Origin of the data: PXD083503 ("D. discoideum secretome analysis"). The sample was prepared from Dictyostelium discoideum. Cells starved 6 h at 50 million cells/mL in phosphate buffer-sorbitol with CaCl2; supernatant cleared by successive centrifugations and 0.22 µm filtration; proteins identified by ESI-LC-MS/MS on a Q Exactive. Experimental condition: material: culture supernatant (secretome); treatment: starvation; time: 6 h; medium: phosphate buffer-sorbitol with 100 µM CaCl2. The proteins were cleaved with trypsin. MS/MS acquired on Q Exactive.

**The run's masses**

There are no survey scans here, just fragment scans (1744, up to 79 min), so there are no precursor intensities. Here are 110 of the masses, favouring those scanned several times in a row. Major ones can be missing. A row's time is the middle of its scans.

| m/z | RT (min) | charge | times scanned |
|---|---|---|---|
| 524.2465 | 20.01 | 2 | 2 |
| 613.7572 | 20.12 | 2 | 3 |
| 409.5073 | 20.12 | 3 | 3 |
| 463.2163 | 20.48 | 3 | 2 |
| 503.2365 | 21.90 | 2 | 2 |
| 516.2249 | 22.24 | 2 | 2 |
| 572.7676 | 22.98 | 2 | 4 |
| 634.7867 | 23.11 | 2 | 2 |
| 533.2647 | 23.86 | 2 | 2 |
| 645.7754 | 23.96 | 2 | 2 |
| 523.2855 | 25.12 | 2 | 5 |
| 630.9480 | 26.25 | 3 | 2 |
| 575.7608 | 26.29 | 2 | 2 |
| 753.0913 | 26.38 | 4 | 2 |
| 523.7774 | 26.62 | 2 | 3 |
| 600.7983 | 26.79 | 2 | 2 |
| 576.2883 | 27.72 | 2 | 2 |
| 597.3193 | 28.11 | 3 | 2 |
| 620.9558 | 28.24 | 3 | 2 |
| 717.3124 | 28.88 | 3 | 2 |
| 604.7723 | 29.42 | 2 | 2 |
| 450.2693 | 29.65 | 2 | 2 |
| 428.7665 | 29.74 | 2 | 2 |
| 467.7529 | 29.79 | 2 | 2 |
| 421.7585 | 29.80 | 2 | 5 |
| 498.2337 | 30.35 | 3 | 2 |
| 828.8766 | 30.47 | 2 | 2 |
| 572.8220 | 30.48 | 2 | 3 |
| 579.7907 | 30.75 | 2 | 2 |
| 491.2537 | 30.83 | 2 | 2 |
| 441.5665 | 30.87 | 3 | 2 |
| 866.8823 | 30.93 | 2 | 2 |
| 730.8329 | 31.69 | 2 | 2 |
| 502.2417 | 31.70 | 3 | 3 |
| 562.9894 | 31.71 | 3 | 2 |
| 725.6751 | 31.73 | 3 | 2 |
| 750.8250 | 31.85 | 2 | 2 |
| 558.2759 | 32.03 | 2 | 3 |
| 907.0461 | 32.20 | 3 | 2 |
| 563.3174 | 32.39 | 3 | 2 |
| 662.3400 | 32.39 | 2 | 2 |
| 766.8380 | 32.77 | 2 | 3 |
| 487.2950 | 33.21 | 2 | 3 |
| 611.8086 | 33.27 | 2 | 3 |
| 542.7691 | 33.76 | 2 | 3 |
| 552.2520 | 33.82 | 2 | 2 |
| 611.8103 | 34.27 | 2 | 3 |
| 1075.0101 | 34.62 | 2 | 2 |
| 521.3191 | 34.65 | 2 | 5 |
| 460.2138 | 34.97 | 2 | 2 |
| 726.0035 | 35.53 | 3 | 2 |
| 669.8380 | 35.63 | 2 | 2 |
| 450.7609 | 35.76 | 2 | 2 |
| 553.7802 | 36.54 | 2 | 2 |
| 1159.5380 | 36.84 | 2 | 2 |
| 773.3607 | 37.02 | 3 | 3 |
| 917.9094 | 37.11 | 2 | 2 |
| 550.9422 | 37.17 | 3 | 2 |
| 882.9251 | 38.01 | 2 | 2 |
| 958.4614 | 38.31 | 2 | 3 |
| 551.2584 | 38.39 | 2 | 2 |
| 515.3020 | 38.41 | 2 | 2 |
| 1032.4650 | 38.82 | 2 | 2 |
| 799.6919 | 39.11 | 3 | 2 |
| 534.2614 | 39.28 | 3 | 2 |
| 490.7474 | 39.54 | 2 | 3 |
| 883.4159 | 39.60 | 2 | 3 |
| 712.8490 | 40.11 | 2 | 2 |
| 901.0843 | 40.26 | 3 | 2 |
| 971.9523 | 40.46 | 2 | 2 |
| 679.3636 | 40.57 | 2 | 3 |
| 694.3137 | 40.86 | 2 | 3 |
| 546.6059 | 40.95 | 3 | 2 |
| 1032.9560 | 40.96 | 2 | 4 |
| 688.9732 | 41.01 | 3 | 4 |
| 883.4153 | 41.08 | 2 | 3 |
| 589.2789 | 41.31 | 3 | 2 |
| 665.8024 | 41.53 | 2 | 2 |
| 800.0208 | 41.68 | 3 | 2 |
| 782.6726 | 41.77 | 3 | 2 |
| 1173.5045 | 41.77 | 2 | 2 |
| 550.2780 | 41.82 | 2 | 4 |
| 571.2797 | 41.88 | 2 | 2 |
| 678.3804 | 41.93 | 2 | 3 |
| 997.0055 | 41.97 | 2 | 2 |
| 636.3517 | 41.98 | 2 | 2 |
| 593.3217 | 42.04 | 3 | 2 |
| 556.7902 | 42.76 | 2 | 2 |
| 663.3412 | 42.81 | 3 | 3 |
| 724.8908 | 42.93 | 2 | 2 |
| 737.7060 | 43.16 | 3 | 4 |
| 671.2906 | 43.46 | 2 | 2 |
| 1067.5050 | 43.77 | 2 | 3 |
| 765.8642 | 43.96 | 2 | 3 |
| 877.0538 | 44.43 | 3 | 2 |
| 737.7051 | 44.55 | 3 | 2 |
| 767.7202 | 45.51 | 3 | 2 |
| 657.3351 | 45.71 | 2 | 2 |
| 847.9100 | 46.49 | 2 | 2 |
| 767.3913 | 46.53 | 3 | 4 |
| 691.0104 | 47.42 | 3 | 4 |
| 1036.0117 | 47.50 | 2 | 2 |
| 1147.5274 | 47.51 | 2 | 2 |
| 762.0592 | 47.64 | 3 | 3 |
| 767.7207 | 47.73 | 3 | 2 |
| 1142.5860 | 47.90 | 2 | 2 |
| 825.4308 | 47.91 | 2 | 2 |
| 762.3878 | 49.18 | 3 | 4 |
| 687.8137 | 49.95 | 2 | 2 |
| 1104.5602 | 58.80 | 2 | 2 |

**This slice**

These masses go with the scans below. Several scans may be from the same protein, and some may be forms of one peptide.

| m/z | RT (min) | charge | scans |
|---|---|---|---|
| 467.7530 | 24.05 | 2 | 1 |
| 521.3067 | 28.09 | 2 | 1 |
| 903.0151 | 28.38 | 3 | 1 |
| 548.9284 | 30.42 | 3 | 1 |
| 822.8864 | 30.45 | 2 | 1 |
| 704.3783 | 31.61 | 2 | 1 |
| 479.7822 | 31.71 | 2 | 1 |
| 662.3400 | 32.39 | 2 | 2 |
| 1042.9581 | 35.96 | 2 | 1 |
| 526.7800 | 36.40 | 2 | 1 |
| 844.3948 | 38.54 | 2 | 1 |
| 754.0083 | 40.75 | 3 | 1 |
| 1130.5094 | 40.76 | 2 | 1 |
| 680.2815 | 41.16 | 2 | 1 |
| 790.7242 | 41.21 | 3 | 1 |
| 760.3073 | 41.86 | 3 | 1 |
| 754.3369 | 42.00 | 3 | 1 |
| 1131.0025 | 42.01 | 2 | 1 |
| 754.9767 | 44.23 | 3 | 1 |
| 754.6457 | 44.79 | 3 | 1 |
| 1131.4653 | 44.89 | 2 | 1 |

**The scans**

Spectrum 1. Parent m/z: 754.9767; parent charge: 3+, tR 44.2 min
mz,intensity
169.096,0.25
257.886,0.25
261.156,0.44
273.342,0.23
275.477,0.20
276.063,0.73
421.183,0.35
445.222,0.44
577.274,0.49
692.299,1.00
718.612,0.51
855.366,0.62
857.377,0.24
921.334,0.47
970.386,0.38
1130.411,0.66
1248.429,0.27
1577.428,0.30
Candidate sequences:
1) MDC[Carbamidomethyl]DLTQGLVC[Carbamidomethyl]DYN[Deamidated]GVC[Carbamidomethyl]NK [probable, 90%]
Annotated peaks: 261.156: y2, 276.063: int(DC[Carbamidomethyl]), 421.183: y3, 577.274: y5, 692.299: y6, 855.366: y7, 921.334: b8, 970.386: y8, 1130.411: y9

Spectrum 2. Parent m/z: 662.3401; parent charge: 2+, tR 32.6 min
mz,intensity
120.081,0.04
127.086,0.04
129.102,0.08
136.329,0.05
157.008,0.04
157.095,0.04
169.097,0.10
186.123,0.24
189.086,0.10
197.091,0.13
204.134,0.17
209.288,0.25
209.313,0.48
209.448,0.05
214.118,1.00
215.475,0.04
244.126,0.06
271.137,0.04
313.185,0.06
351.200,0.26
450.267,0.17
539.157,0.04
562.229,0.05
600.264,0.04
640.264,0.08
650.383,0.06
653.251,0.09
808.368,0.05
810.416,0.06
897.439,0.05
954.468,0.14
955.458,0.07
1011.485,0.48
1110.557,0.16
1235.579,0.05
Candidate sequences:
1) VNVGGSC[Carbamidomethyl]TVVFGK [confident, 99%]
Annotated peaks: 120.081: imm F, 129.102: y1-H2O, 157.095: int(VG), 186.123: a2, 197.091: b2-NH3, 204.134: y2, 214.118: b2, 271.137: int(NVG), 313.185: b3, 351.200: y3, 450.267: y4, 650.383: y6, 810.416: y7, 897.439: y8, 954.468: y9, 955.458: b10-H2O, 1011.485: y10, 1110.557: y11

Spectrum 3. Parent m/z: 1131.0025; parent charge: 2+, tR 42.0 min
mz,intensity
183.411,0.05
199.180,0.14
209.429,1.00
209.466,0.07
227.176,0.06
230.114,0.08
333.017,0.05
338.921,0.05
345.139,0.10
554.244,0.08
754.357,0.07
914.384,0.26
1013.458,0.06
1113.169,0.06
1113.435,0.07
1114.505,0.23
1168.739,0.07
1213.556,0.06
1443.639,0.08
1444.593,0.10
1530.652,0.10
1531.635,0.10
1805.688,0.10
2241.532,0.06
Candidate sequences:
1) LITGADC[Carbamidomethyl]SN[Deamidated]DVTVC[Carbamidomethyl]SLDYEK [probable, 95%]
Annotated peaks: 199.180: a2, 227.176: b2, 230.114: int(TGA), 345.139: int(TGAD), 554.244: y4, 754.357: y6, 914.384: y7, 1013.458: y8, 1114.505: y9, 1213.556: y10, 1443.639: y12, 1530.652: y13, 1805.688: y15

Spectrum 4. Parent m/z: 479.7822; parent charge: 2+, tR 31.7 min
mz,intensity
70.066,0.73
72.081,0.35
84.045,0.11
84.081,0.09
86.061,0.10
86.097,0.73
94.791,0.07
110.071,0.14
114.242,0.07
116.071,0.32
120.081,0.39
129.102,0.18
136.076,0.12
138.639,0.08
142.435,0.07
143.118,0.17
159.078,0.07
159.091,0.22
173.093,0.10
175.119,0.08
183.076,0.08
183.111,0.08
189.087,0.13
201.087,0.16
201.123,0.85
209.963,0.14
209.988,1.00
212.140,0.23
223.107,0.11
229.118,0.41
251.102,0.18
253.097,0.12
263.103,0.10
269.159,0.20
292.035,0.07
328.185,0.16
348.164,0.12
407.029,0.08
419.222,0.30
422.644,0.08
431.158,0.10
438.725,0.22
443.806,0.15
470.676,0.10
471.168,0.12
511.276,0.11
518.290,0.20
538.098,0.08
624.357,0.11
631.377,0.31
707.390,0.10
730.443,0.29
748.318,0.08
Candidate sequences:
1) DIVLVGGASK [likely, 80%]
Annotated peaks: 72.081: imm V, 84.081: imm K-NH3, 86.097: imm L/I, 129.102: y1-H2O, 201.123: a2, 229.118: b2, 328.185: b3, 419.222: y5, 518.290: y6, 631.377: y7, 730.443: y8

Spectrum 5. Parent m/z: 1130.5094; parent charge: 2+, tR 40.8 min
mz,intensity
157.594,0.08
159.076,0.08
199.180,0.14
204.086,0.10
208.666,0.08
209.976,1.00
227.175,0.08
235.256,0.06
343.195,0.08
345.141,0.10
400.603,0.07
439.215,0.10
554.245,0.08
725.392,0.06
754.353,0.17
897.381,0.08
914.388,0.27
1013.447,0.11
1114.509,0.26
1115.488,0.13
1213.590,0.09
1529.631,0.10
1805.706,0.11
Against scan 3, this peptide measures about 0.99 Da lighter. The peaks in common include scan 3's b2, y4, y6, y7, y8 and y9.
Candidate sequences:
1) LITGADC[Carbamidomethyl]SNDVTVC[Carbamidomethyl]SLDYEK [probable, 90%]
Annotated peaks: 159.076: int(TG), 199.180: a2, 227.175: b2, 343.195: int(ITGA), 345.141: int(TGAD), 439.215: y3, 554.245: y4, 754.353: y6, 897.381: y7-NH3, 914.388: y7, 1013.447: y8, 1114.509: y9, 1213.590: y10

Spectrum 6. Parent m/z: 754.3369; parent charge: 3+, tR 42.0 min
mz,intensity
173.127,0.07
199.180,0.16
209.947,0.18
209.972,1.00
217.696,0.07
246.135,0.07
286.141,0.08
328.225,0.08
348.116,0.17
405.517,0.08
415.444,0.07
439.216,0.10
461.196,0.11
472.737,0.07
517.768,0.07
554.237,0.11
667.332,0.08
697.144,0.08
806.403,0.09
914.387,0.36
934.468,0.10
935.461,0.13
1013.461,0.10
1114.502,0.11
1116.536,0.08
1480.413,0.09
The same neutral mass as scan 3, at another charge and at about the same time. The peaks in common include that scan's y4, y7, y8 and y9.
Candidate sequences:
1) LITGADC[Carbamidomethyl]SN[Deamidated]DVTVC[Carbamidomethyl]SLDYEK [likely, 75%]
2) LITGADC[Carbamidomethyl]SNDVTVC[Carbamidomethyl]SLDYEK selected as M+1 [unlikely, 15%]
A deamidated peptide is hard to tell from a heavier isotope of the unmodified one.
Annotated peaks for the first candidate: 199.180: a2, 328.225: b3, 439.216: y3, 554.237: y4, 667.332: y5, 914.387: y7, 1013.461: y8, 1114.502: y9

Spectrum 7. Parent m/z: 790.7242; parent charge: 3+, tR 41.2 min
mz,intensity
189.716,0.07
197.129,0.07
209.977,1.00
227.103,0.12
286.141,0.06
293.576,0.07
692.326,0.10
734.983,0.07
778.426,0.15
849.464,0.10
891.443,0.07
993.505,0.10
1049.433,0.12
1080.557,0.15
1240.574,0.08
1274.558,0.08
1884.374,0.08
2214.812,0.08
Candidate sequences:
1) YSVENVIEPVC[Carbamidomethyl]SGSATTTQTVK [probable, 90%]
Annotated peaks: 692.326: b6, 778.426: y7, 849.464: y8, 993.505: y10, 1080.557: y11, 1240.574: y12

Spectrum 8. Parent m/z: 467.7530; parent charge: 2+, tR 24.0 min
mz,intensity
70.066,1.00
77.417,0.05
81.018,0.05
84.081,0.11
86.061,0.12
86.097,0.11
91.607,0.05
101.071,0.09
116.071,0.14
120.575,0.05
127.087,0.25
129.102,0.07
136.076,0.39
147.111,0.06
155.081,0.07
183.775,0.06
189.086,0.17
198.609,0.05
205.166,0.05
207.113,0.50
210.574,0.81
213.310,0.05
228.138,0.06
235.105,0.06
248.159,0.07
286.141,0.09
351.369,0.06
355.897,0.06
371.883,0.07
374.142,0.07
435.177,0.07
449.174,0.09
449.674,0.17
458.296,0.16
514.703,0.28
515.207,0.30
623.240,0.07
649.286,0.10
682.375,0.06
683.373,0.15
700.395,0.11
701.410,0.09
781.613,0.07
Candidate sequences:
1) AYQNPITK [likely, 65%]
Annotated peaks: 70.066: imm P, 84.081: imm K-NH3, 86.097: imm L/I, 101.071: imm Q, 129.102: y1-H2O, 136.076: imm Y, 147.111: y1, 207.113: a2, 235.105: b2, 248.159: y2, 458.296: y4, 682.375: y6-H2O, 683.373: y6-NH3, 700.395: y6

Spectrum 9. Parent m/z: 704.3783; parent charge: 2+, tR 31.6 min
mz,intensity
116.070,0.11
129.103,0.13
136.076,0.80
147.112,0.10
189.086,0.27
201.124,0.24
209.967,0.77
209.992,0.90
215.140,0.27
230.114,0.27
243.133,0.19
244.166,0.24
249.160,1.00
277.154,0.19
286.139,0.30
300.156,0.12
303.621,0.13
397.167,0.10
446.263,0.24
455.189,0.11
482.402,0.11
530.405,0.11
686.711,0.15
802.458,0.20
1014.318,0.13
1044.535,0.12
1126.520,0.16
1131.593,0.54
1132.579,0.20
Candidate sequences: unidentified

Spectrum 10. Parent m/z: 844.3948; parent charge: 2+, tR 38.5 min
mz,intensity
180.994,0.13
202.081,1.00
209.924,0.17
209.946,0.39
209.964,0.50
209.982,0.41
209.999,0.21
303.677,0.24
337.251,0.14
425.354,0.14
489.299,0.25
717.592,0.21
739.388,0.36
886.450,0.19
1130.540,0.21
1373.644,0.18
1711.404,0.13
Candidate sequences:
1) SNIDENEFSYTLQK [probable, 90%]
Annotated peaks: 202.081: b2, 489.299: y4, 739.388: y6, 886.450: y7, 1373.644: y11

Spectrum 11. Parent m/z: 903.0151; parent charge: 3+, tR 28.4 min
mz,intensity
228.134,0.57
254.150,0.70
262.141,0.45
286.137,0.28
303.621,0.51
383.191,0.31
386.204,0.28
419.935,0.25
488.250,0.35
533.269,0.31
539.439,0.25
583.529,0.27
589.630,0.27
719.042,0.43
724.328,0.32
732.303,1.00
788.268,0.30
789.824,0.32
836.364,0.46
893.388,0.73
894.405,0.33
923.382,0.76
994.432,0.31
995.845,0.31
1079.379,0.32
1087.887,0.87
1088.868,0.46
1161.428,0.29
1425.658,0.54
Candidate sequences:
1) GTLNFGQDC[Carbamidomethyl]ESNDDC[Carbamidomethyl]ASGNC[Carbamidomethyl]KDDK [probable, 90%]
Annotated peaks: 254.150: b3-H2O, 262.141: y2, 386.204: b4, 533.269: b5, 836.364: y7, 923.382: y8, 994.432: y9, 1079.379: y19-NH3++, 1087.887: y19++, 1161.428: y20++

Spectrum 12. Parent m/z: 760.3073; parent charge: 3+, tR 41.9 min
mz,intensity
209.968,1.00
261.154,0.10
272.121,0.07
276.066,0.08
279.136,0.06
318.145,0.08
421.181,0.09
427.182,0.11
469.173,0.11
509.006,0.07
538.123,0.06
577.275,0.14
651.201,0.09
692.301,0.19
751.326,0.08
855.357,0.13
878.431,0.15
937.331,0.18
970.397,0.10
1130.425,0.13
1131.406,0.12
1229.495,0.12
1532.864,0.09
Relative to scan 1, this peptide measures about 15.99 Da heavier. The peaks in common include scan 1's y2, y3, y5, y6, y7, y8 and y9. Moved by the same mass: that scan's b8 to 937.331.
Candidate sequences:
1) M[Oxidation]DC[Carbamidomethyl]DLTQGLVC[Carbamidomethyl]DYN[Deamidated]GVC[Carbamidomethyl]NK [confident, 99%]
Annotated peaks: 261.154: y2, 272.121: int(N[Deamidated]GV), 421.181: y3, 538.123: b4, 577.275: y5, 651.201: b5, 692.301: y6, 855.357: y7, 937.331: b8, 970.397: y8, 1130.425: y9, 1229.495: y10

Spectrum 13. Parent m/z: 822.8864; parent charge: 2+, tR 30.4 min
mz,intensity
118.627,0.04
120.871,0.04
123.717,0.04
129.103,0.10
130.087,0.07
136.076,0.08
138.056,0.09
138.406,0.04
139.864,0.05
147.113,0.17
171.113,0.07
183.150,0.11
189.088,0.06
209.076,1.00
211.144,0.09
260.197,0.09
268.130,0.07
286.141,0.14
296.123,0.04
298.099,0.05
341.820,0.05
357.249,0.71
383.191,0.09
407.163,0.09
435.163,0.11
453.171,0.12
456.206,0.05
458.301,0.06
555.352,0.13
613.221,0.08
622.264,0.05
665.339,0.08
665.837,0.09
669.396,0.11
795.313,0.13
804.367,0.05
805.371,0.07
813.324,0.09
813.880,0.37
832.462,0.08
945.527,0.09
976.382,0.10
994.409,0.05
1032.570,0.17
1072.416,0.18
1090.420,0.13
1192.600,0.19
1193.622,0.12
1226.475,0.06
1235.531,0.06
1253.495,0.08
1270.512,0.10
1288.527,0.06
Candidate sequences:
1) EGEHC[Carbamidomethyl]SLYNPTPLK [confident, 99%]
Annotated peaks: 129.103: y1-H2O, 130.087: y1-NH3, 136.076: imm Y, 147.113: y1, 183.150: int(PL-CO), 211.144: int(PL), 260.197: y2, 298.099: b3-H2O, 357.249: y3, 407.163: b7++, 435.163: b4-H2O, 453.171: b4, 458.301: y4, 555.352: y5, 665.339: y11++, 665.837: y11++ M+1, 669.396: y6, 795.313: b7-H2O, 813.324: b7, 813.880: parent-H2O++, 832.462: y7, 945.527: y8, 976.382: b8, 1032.570: y9, 1072.416: b9-H2O, 1090.420: b9, 1192.600: y10, 1270.512: b11-H2O, 1288.527: b11

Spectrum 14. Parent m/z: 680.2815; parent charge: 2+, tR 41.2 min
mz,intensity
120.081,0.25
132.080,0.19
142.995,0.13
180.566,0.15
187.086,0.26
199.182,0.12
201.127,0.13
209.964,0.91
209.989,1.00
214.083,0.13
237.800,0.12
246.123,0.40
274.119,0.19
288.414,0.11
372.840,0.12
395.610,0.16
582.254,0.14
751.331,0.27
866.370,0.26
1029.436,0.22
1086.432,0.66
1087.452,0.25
Candidate sequences:
1) SWGYDWESSSR [probable, 90%]
Annotated peaks: 246.123: a2, 274.119: b2, 751.331: y6, 866.370: y7, 1029.436: y8, 1086.432: y9

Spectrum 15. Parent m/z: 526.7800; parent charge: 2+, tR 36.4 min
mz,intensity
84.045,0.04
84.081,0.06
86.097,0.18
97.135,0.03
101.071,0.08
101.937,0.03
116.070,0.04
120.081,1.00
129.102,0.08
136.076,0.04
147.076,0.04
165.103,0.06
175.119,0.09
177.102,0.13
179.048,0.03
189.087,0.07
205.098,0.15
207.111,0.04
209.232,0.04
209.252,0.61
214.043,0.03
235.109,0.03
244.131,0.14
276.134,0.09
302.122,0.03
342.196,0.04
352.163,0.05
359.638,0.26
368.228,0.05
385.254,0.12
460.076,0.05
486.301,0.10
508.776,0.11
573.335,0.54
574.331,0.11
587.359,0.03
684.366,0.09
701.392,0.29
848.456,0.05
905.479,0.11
Candidate sequences:
1) FGFQSTPIR [confident, 99%]
Annotated peaks: 84.045: imm Q-NH3, 86.097: imm L/I, 101.071: imm Q, 120.081: imm F, 175.119: y1, 177.102: a2, 189.087: int(ST), 205.098: b2, 276.134: int(FQ), 342.196: y6-H2O++, 352.163: b3, 368.228: y3-NH3, 385.254: y3, 486.301: y4, 573.335: y5, 684.366: y6-NH3, 701.392: y6, 848.456: y7, 905.479: y8

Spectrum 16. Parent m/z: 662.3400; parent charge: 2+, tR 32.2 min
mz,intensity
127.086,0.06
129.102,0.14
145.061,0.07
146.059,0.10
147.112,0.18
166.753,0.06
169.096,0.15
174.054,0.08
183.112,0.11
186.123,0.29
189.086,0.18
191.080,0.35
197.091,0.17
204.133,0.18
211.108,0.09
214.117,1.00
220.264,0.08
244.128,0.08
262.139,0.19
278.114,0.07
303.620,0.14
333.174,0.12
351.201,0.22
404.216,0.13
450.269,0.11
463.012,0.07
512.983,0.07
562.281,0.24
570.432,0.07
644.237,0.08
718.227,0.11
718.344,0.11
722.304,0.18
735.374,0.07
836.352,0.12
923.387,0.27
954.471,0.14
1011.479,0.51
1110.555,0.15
The same precursor as scan 2 and at about the same time. Shared peaks include that scan's b2, y2, y3, y4, y9, y10 and y11.
Candidate sequences:
1) VNVGGSC[Carbamidomethyl]TVVFGK [confident, 99%]
Annotated peaks: 129.102: y1-H2O, 145.061: int(GS), 147.112: y1, 186.123: a2, 197.091: b2-NH3, 204.133: y2, 214.117: b2, 351.201: y3, 450.269: y4, 954.471: y9, 1011.479: y10, 1110.555: y11

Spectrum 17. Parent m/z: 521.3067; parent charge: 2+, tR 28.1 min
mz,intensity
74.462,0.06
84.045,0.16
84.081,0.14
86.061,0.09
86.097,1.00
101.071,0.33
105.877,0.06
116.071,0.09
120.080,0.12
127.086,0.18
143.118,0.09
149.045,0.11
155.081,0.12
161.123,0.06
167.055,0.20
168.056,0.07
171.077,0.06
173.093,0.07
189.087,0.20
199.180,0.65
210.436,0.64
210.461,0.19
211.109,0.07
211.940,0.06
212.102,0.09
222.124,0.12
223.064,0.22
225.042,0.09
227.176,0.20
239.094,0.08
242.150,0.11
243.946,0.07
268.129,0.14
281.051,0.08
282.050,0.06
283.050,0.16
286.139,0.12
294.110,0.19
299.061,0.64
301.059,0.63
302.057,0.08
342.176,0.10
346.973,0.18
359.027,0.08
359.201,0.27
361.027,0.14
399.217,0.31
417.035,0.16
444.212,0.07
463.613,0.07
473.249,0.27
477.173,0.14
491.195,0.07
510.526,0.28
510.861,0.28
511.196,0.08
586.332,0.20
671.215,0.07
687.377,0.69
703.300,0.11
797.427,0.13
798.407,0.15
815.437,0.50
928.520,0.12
Candidate sequences:
1) ILQTINPSR [confident, 99%]
Annotated peaks: 84.045: imm Q-NH3, 86.097: imm L/I, 101.071: imm Q, 199.180: a2, 227.176: b2, 342.176: y3-NH3, 359.201: y3, 399.217: y7-H2O++, 473.249: y4, 586.332: y5, 687.377: y6, 797.427: y7-H2O, 798.407: y7-NH3, 815.437: y7, 928.520: y8

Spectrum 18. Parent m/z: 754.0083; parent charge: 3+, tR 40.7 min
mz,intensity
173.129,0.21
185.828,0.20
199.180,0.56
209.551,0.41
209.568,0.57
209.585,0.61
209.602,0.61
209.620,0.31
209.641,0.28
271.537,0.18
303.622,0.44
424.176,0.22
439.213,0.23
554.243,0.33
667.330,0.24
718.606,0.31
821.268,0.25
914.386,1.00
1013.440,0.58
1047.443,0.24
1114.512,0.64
The same neutral mass as scan 5, at another charge and at about the same time. Shared peaks include scan 5's y3, y4, y7 and y9.
Candidate sequences:
1) LITGADC[Carbamidomethyl]SNDVTVC[Carbamidomethyl]SLDYEK [probable, 90%]
Annotated peaks: 199.180: a2, 439.213: y3, 554.243: y4, 667.330: y5, 914.386: y7, 1047.443: b10, 1114.512: y9

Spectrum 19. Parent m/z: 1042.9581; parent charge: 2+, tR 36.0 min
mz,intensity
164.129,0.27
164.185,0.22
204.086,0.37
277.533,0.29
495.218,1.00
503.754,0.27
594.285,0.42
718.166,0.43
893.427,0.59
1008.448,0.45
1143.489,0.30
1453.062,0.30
Candidate sequences:
1) LGSEC[Carbamidomethyl]STDNLDGEIVC[Carbamidomethyl]TSK [possible, 60%]
Annotated peaks: 495.218: y4, 594.285: y5, 893.427: y8, 1008.448: y9

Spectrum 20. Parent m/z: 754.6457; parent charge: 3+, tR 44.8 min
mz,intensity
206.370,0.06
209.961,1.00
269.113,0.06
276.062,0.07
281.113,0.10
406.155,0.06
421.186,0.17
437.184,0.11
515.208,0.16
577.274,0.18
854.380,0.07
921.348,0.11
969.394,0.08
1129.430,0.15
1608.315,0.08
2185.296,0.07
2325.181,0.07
Compared with scan 1, this peptide measures about 0.99 Da lighter. Recurring here: that scan's b8, y3 and y5. Moved by the same mass: that scan's y7 to 854.380, y8 to 969.394, y9 to 1129.430.
Candidate sequences:
1) MDC[Carbamidomethyl]DLTQGLVC[Carbamidomethyl]DYNGVC[Carbamidomethyl]NK [probable, 90%]
Annotated peaks: 421.186: y3, 577.274: y5, 854.380: y7, 921.348: b8, 969.394: y8, 1129.430: y9

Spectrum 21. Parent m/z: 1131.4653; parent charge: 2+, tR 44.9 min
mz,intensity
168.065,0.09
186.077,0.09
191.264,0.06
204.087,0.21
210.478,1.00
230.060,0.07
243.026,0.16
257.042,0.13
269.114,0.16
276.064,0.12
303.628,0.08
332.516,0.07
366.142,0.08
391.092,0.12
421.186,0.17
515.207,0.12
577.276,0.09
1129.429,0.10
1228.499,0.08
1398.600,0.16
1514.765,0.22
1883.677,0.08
Same neutral mass as scan 20, at another charge and at about the same time. The peaks in common include that scan's y3, y5 and y9.
Candidate sequences:
1) MDC[Carbamidomethyl]DLTQGLVC[Carbamidomethyl]DYNGVC[Carbamidomethyl]NK [probable, 90%]
Annotated peaks: 421.186: y3, 577.276: y5, 1129.429: y9, 1228.499: y10, 1398.600: y12

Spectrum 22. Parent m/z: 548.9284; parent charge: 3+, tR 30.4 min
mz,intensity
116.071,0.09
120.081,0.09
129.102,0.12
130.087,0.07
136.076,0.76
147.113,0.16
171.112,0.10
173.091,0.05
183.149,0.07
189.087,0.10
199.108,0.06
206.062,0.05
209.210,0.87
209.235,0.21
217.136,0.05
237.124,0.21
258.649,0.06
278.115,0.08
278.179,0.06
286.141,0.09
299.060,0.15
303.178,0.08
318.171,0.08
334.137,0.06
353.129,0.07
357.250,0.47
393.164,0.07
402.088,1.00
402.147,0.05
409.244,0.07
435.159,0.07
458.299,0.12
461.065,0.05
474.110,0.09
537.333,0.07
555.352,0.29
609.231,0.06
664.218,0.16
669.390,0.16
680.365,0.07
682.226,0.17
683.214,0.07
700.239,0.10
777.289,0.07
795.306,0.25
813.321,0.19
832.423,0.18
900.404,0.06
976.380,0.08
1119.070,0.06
The same neutral mass as scan 13, at another charge and at about the same time. Recurring here: that scan's b7, b8, y1, y3, y4, y5 and y6.
Candidate sequences:
1) EGEHC[Carbamidomethyl]SLYNPTPLK [confident, 99%]
Annotated peaks: 129.102: y1-H2O, 130.087: y1-NH3, 136.076: imm Y, 147.113: y1, 278.179: y5++, 357.250: y3, 409.244: int(PTPL), 435.159: b4-H2O, 458.299: y4, 537.333: y5-H2O, 555.352: y5, 669.390: y6, 682.226: b6-H2O, 700.239: b6, 795.306: b7-H2O, 813.321: b7, 976.380: b8

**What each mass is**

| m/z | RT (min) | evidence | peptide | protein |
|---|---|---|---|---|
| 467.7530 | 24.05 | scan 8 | AYQNPITK (uncertain) | Alpha-2-macroglobulin domain-containing protein (Q54JY5), if the peptide is right |
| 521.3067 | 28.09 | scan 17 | ILQTINPSR | Peptidase S9 prolyl oligopeptidase catalytic domain-containing protein (Q54QE3) |
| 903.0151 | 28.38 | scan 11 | GTLNFGQDC[Carbamidomethyl]ESNDDC[Carbamidomethyl]ASGNC[Carbamidomethyl]KDDK | Uncharacterized protein (Q54MI4) |
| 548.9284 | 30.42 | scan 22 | EGEHC[Carbamidomethyl]SLYNPTPLK | Uncharacterized protein (Q54MI4) |
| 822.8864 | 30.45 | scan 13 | EGEHC[Carbamidomethyl]SLYNPTPLK | Uncharacterized protein (Q54MI4) |
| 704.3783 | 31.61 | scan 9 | not assigned | - |
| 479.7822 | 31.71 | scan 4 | DIVLVGGASK (uncertain) | Alpha-2-macroglobulin domain-containing protein (Q54JY5), if the peptide is right |
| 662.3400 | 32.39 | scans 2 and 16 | VNVGGSC[Carbamidomethyl]TVVFGK | Uncharacterized protein (Q54MI4) |
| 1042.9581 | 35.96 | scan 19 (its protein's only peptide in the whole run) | LGSEC[Carbamidomethyl]STDNLDGEIVC[Carbamidomethyl]TSK (uncertain) | Uncharacterized protein (Q54VJ6), if the peptide is right (rests on one peptide) |
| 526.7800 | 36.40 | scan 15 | FGFQSTPIR | Peptidase S9 prolyl oligopeptidase catalytic domain-containing protein (Q54QE3) |
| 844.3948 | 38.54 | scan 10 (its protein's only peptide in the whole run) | SNIDENEFSYTLQK | Uncharacterized protein (Q54FV4) (rests on one peptide) |
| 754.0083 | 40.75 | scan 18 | LITGADC[Carbamidomethyl]SNDVTVC[Carbamidomethyl]SLDYEK | Uncharacterized protein (Q54MI4) |
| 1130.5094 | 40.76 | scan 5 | LITGADC[Carbamidomethyl]SNDVTVC[Carbamidomethyl]SLDYEK | Uncharacterized protein (Q54MI4) |
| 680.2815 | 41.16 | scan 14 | SWGYDWESSSR | Peptidase S9 prolyl oligopeptidase catalytic domain-containing protein (Q54QE3) |
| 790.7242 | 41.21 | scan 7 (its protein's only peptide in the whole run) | YSVENVIEPVC[Carbamidomethyl]SGSATTTQTVK | Uncharacterized protein (Q7KWU6) (rests on one peptide) |
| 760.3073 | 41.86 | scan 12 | M[Oxidation]DC[Carbamidomethyl]DLTQGLVC[Carbamidomethyl]DYN[Deamidated]GVC[Carbamidomethyl]NK | Uncharacterized protein (Q54MI4) |
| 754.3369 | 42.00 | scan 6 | LITGADC[Carbamidomethyl]SN[Deamidated]DVTVC[Carbamidomethyl]SLDYEK (uncertain) | Uncharacterized protein (Q54MI4) |
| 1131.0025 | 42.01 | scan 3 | LITGADC[Carbamidomethyl]SN[Deamidated]DVTVC[Carbamidomethyl]SLDYEK | Uncharacterized protein (Q54MI4) |
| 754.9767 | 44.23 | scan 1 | MDC[Carbamidomethyl]DLTQGLVC[Carbamidomethyl]DYN[Deamidated]GVC[Carbamidomethyl]NK | Uncharacterized protein (Q54MI4) |
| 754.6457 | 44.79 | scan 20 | MDC[Carbamidomethyl]DLTQGLVC[Carbamidomethyl]DYNGVC[Carbamidomethyl]NK | Uncharacterized protein (Q54MI4) |
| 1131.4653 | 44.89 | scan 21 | MDC[Carbamidomethyl]DLTQGLVC[Carbamidomethyl]DYNGVC[Carbamidomethyl]NK | Uncharacterized protein (Q54MI4) |

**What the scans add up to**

- Scans 1, 2, 3, 5, 6, 11, 12, 13, 16, 18, 20, 21 and 22: 5 peptides of Uncharacterized protein (DDB_G0285923, Q54MI4). These scans cover residues 184-196, 217-240, 500-513 and 530-568 of its 795 residues.
- Scans 14, 15 and 17: 3 peptides of Peptidase S9 prolyl oligopeptidase catalytic domain-containing protein (DDB_G0283989, Q54QE3). These scans cover residues 397-407, 612-620 and 648-656 of its 897 residues.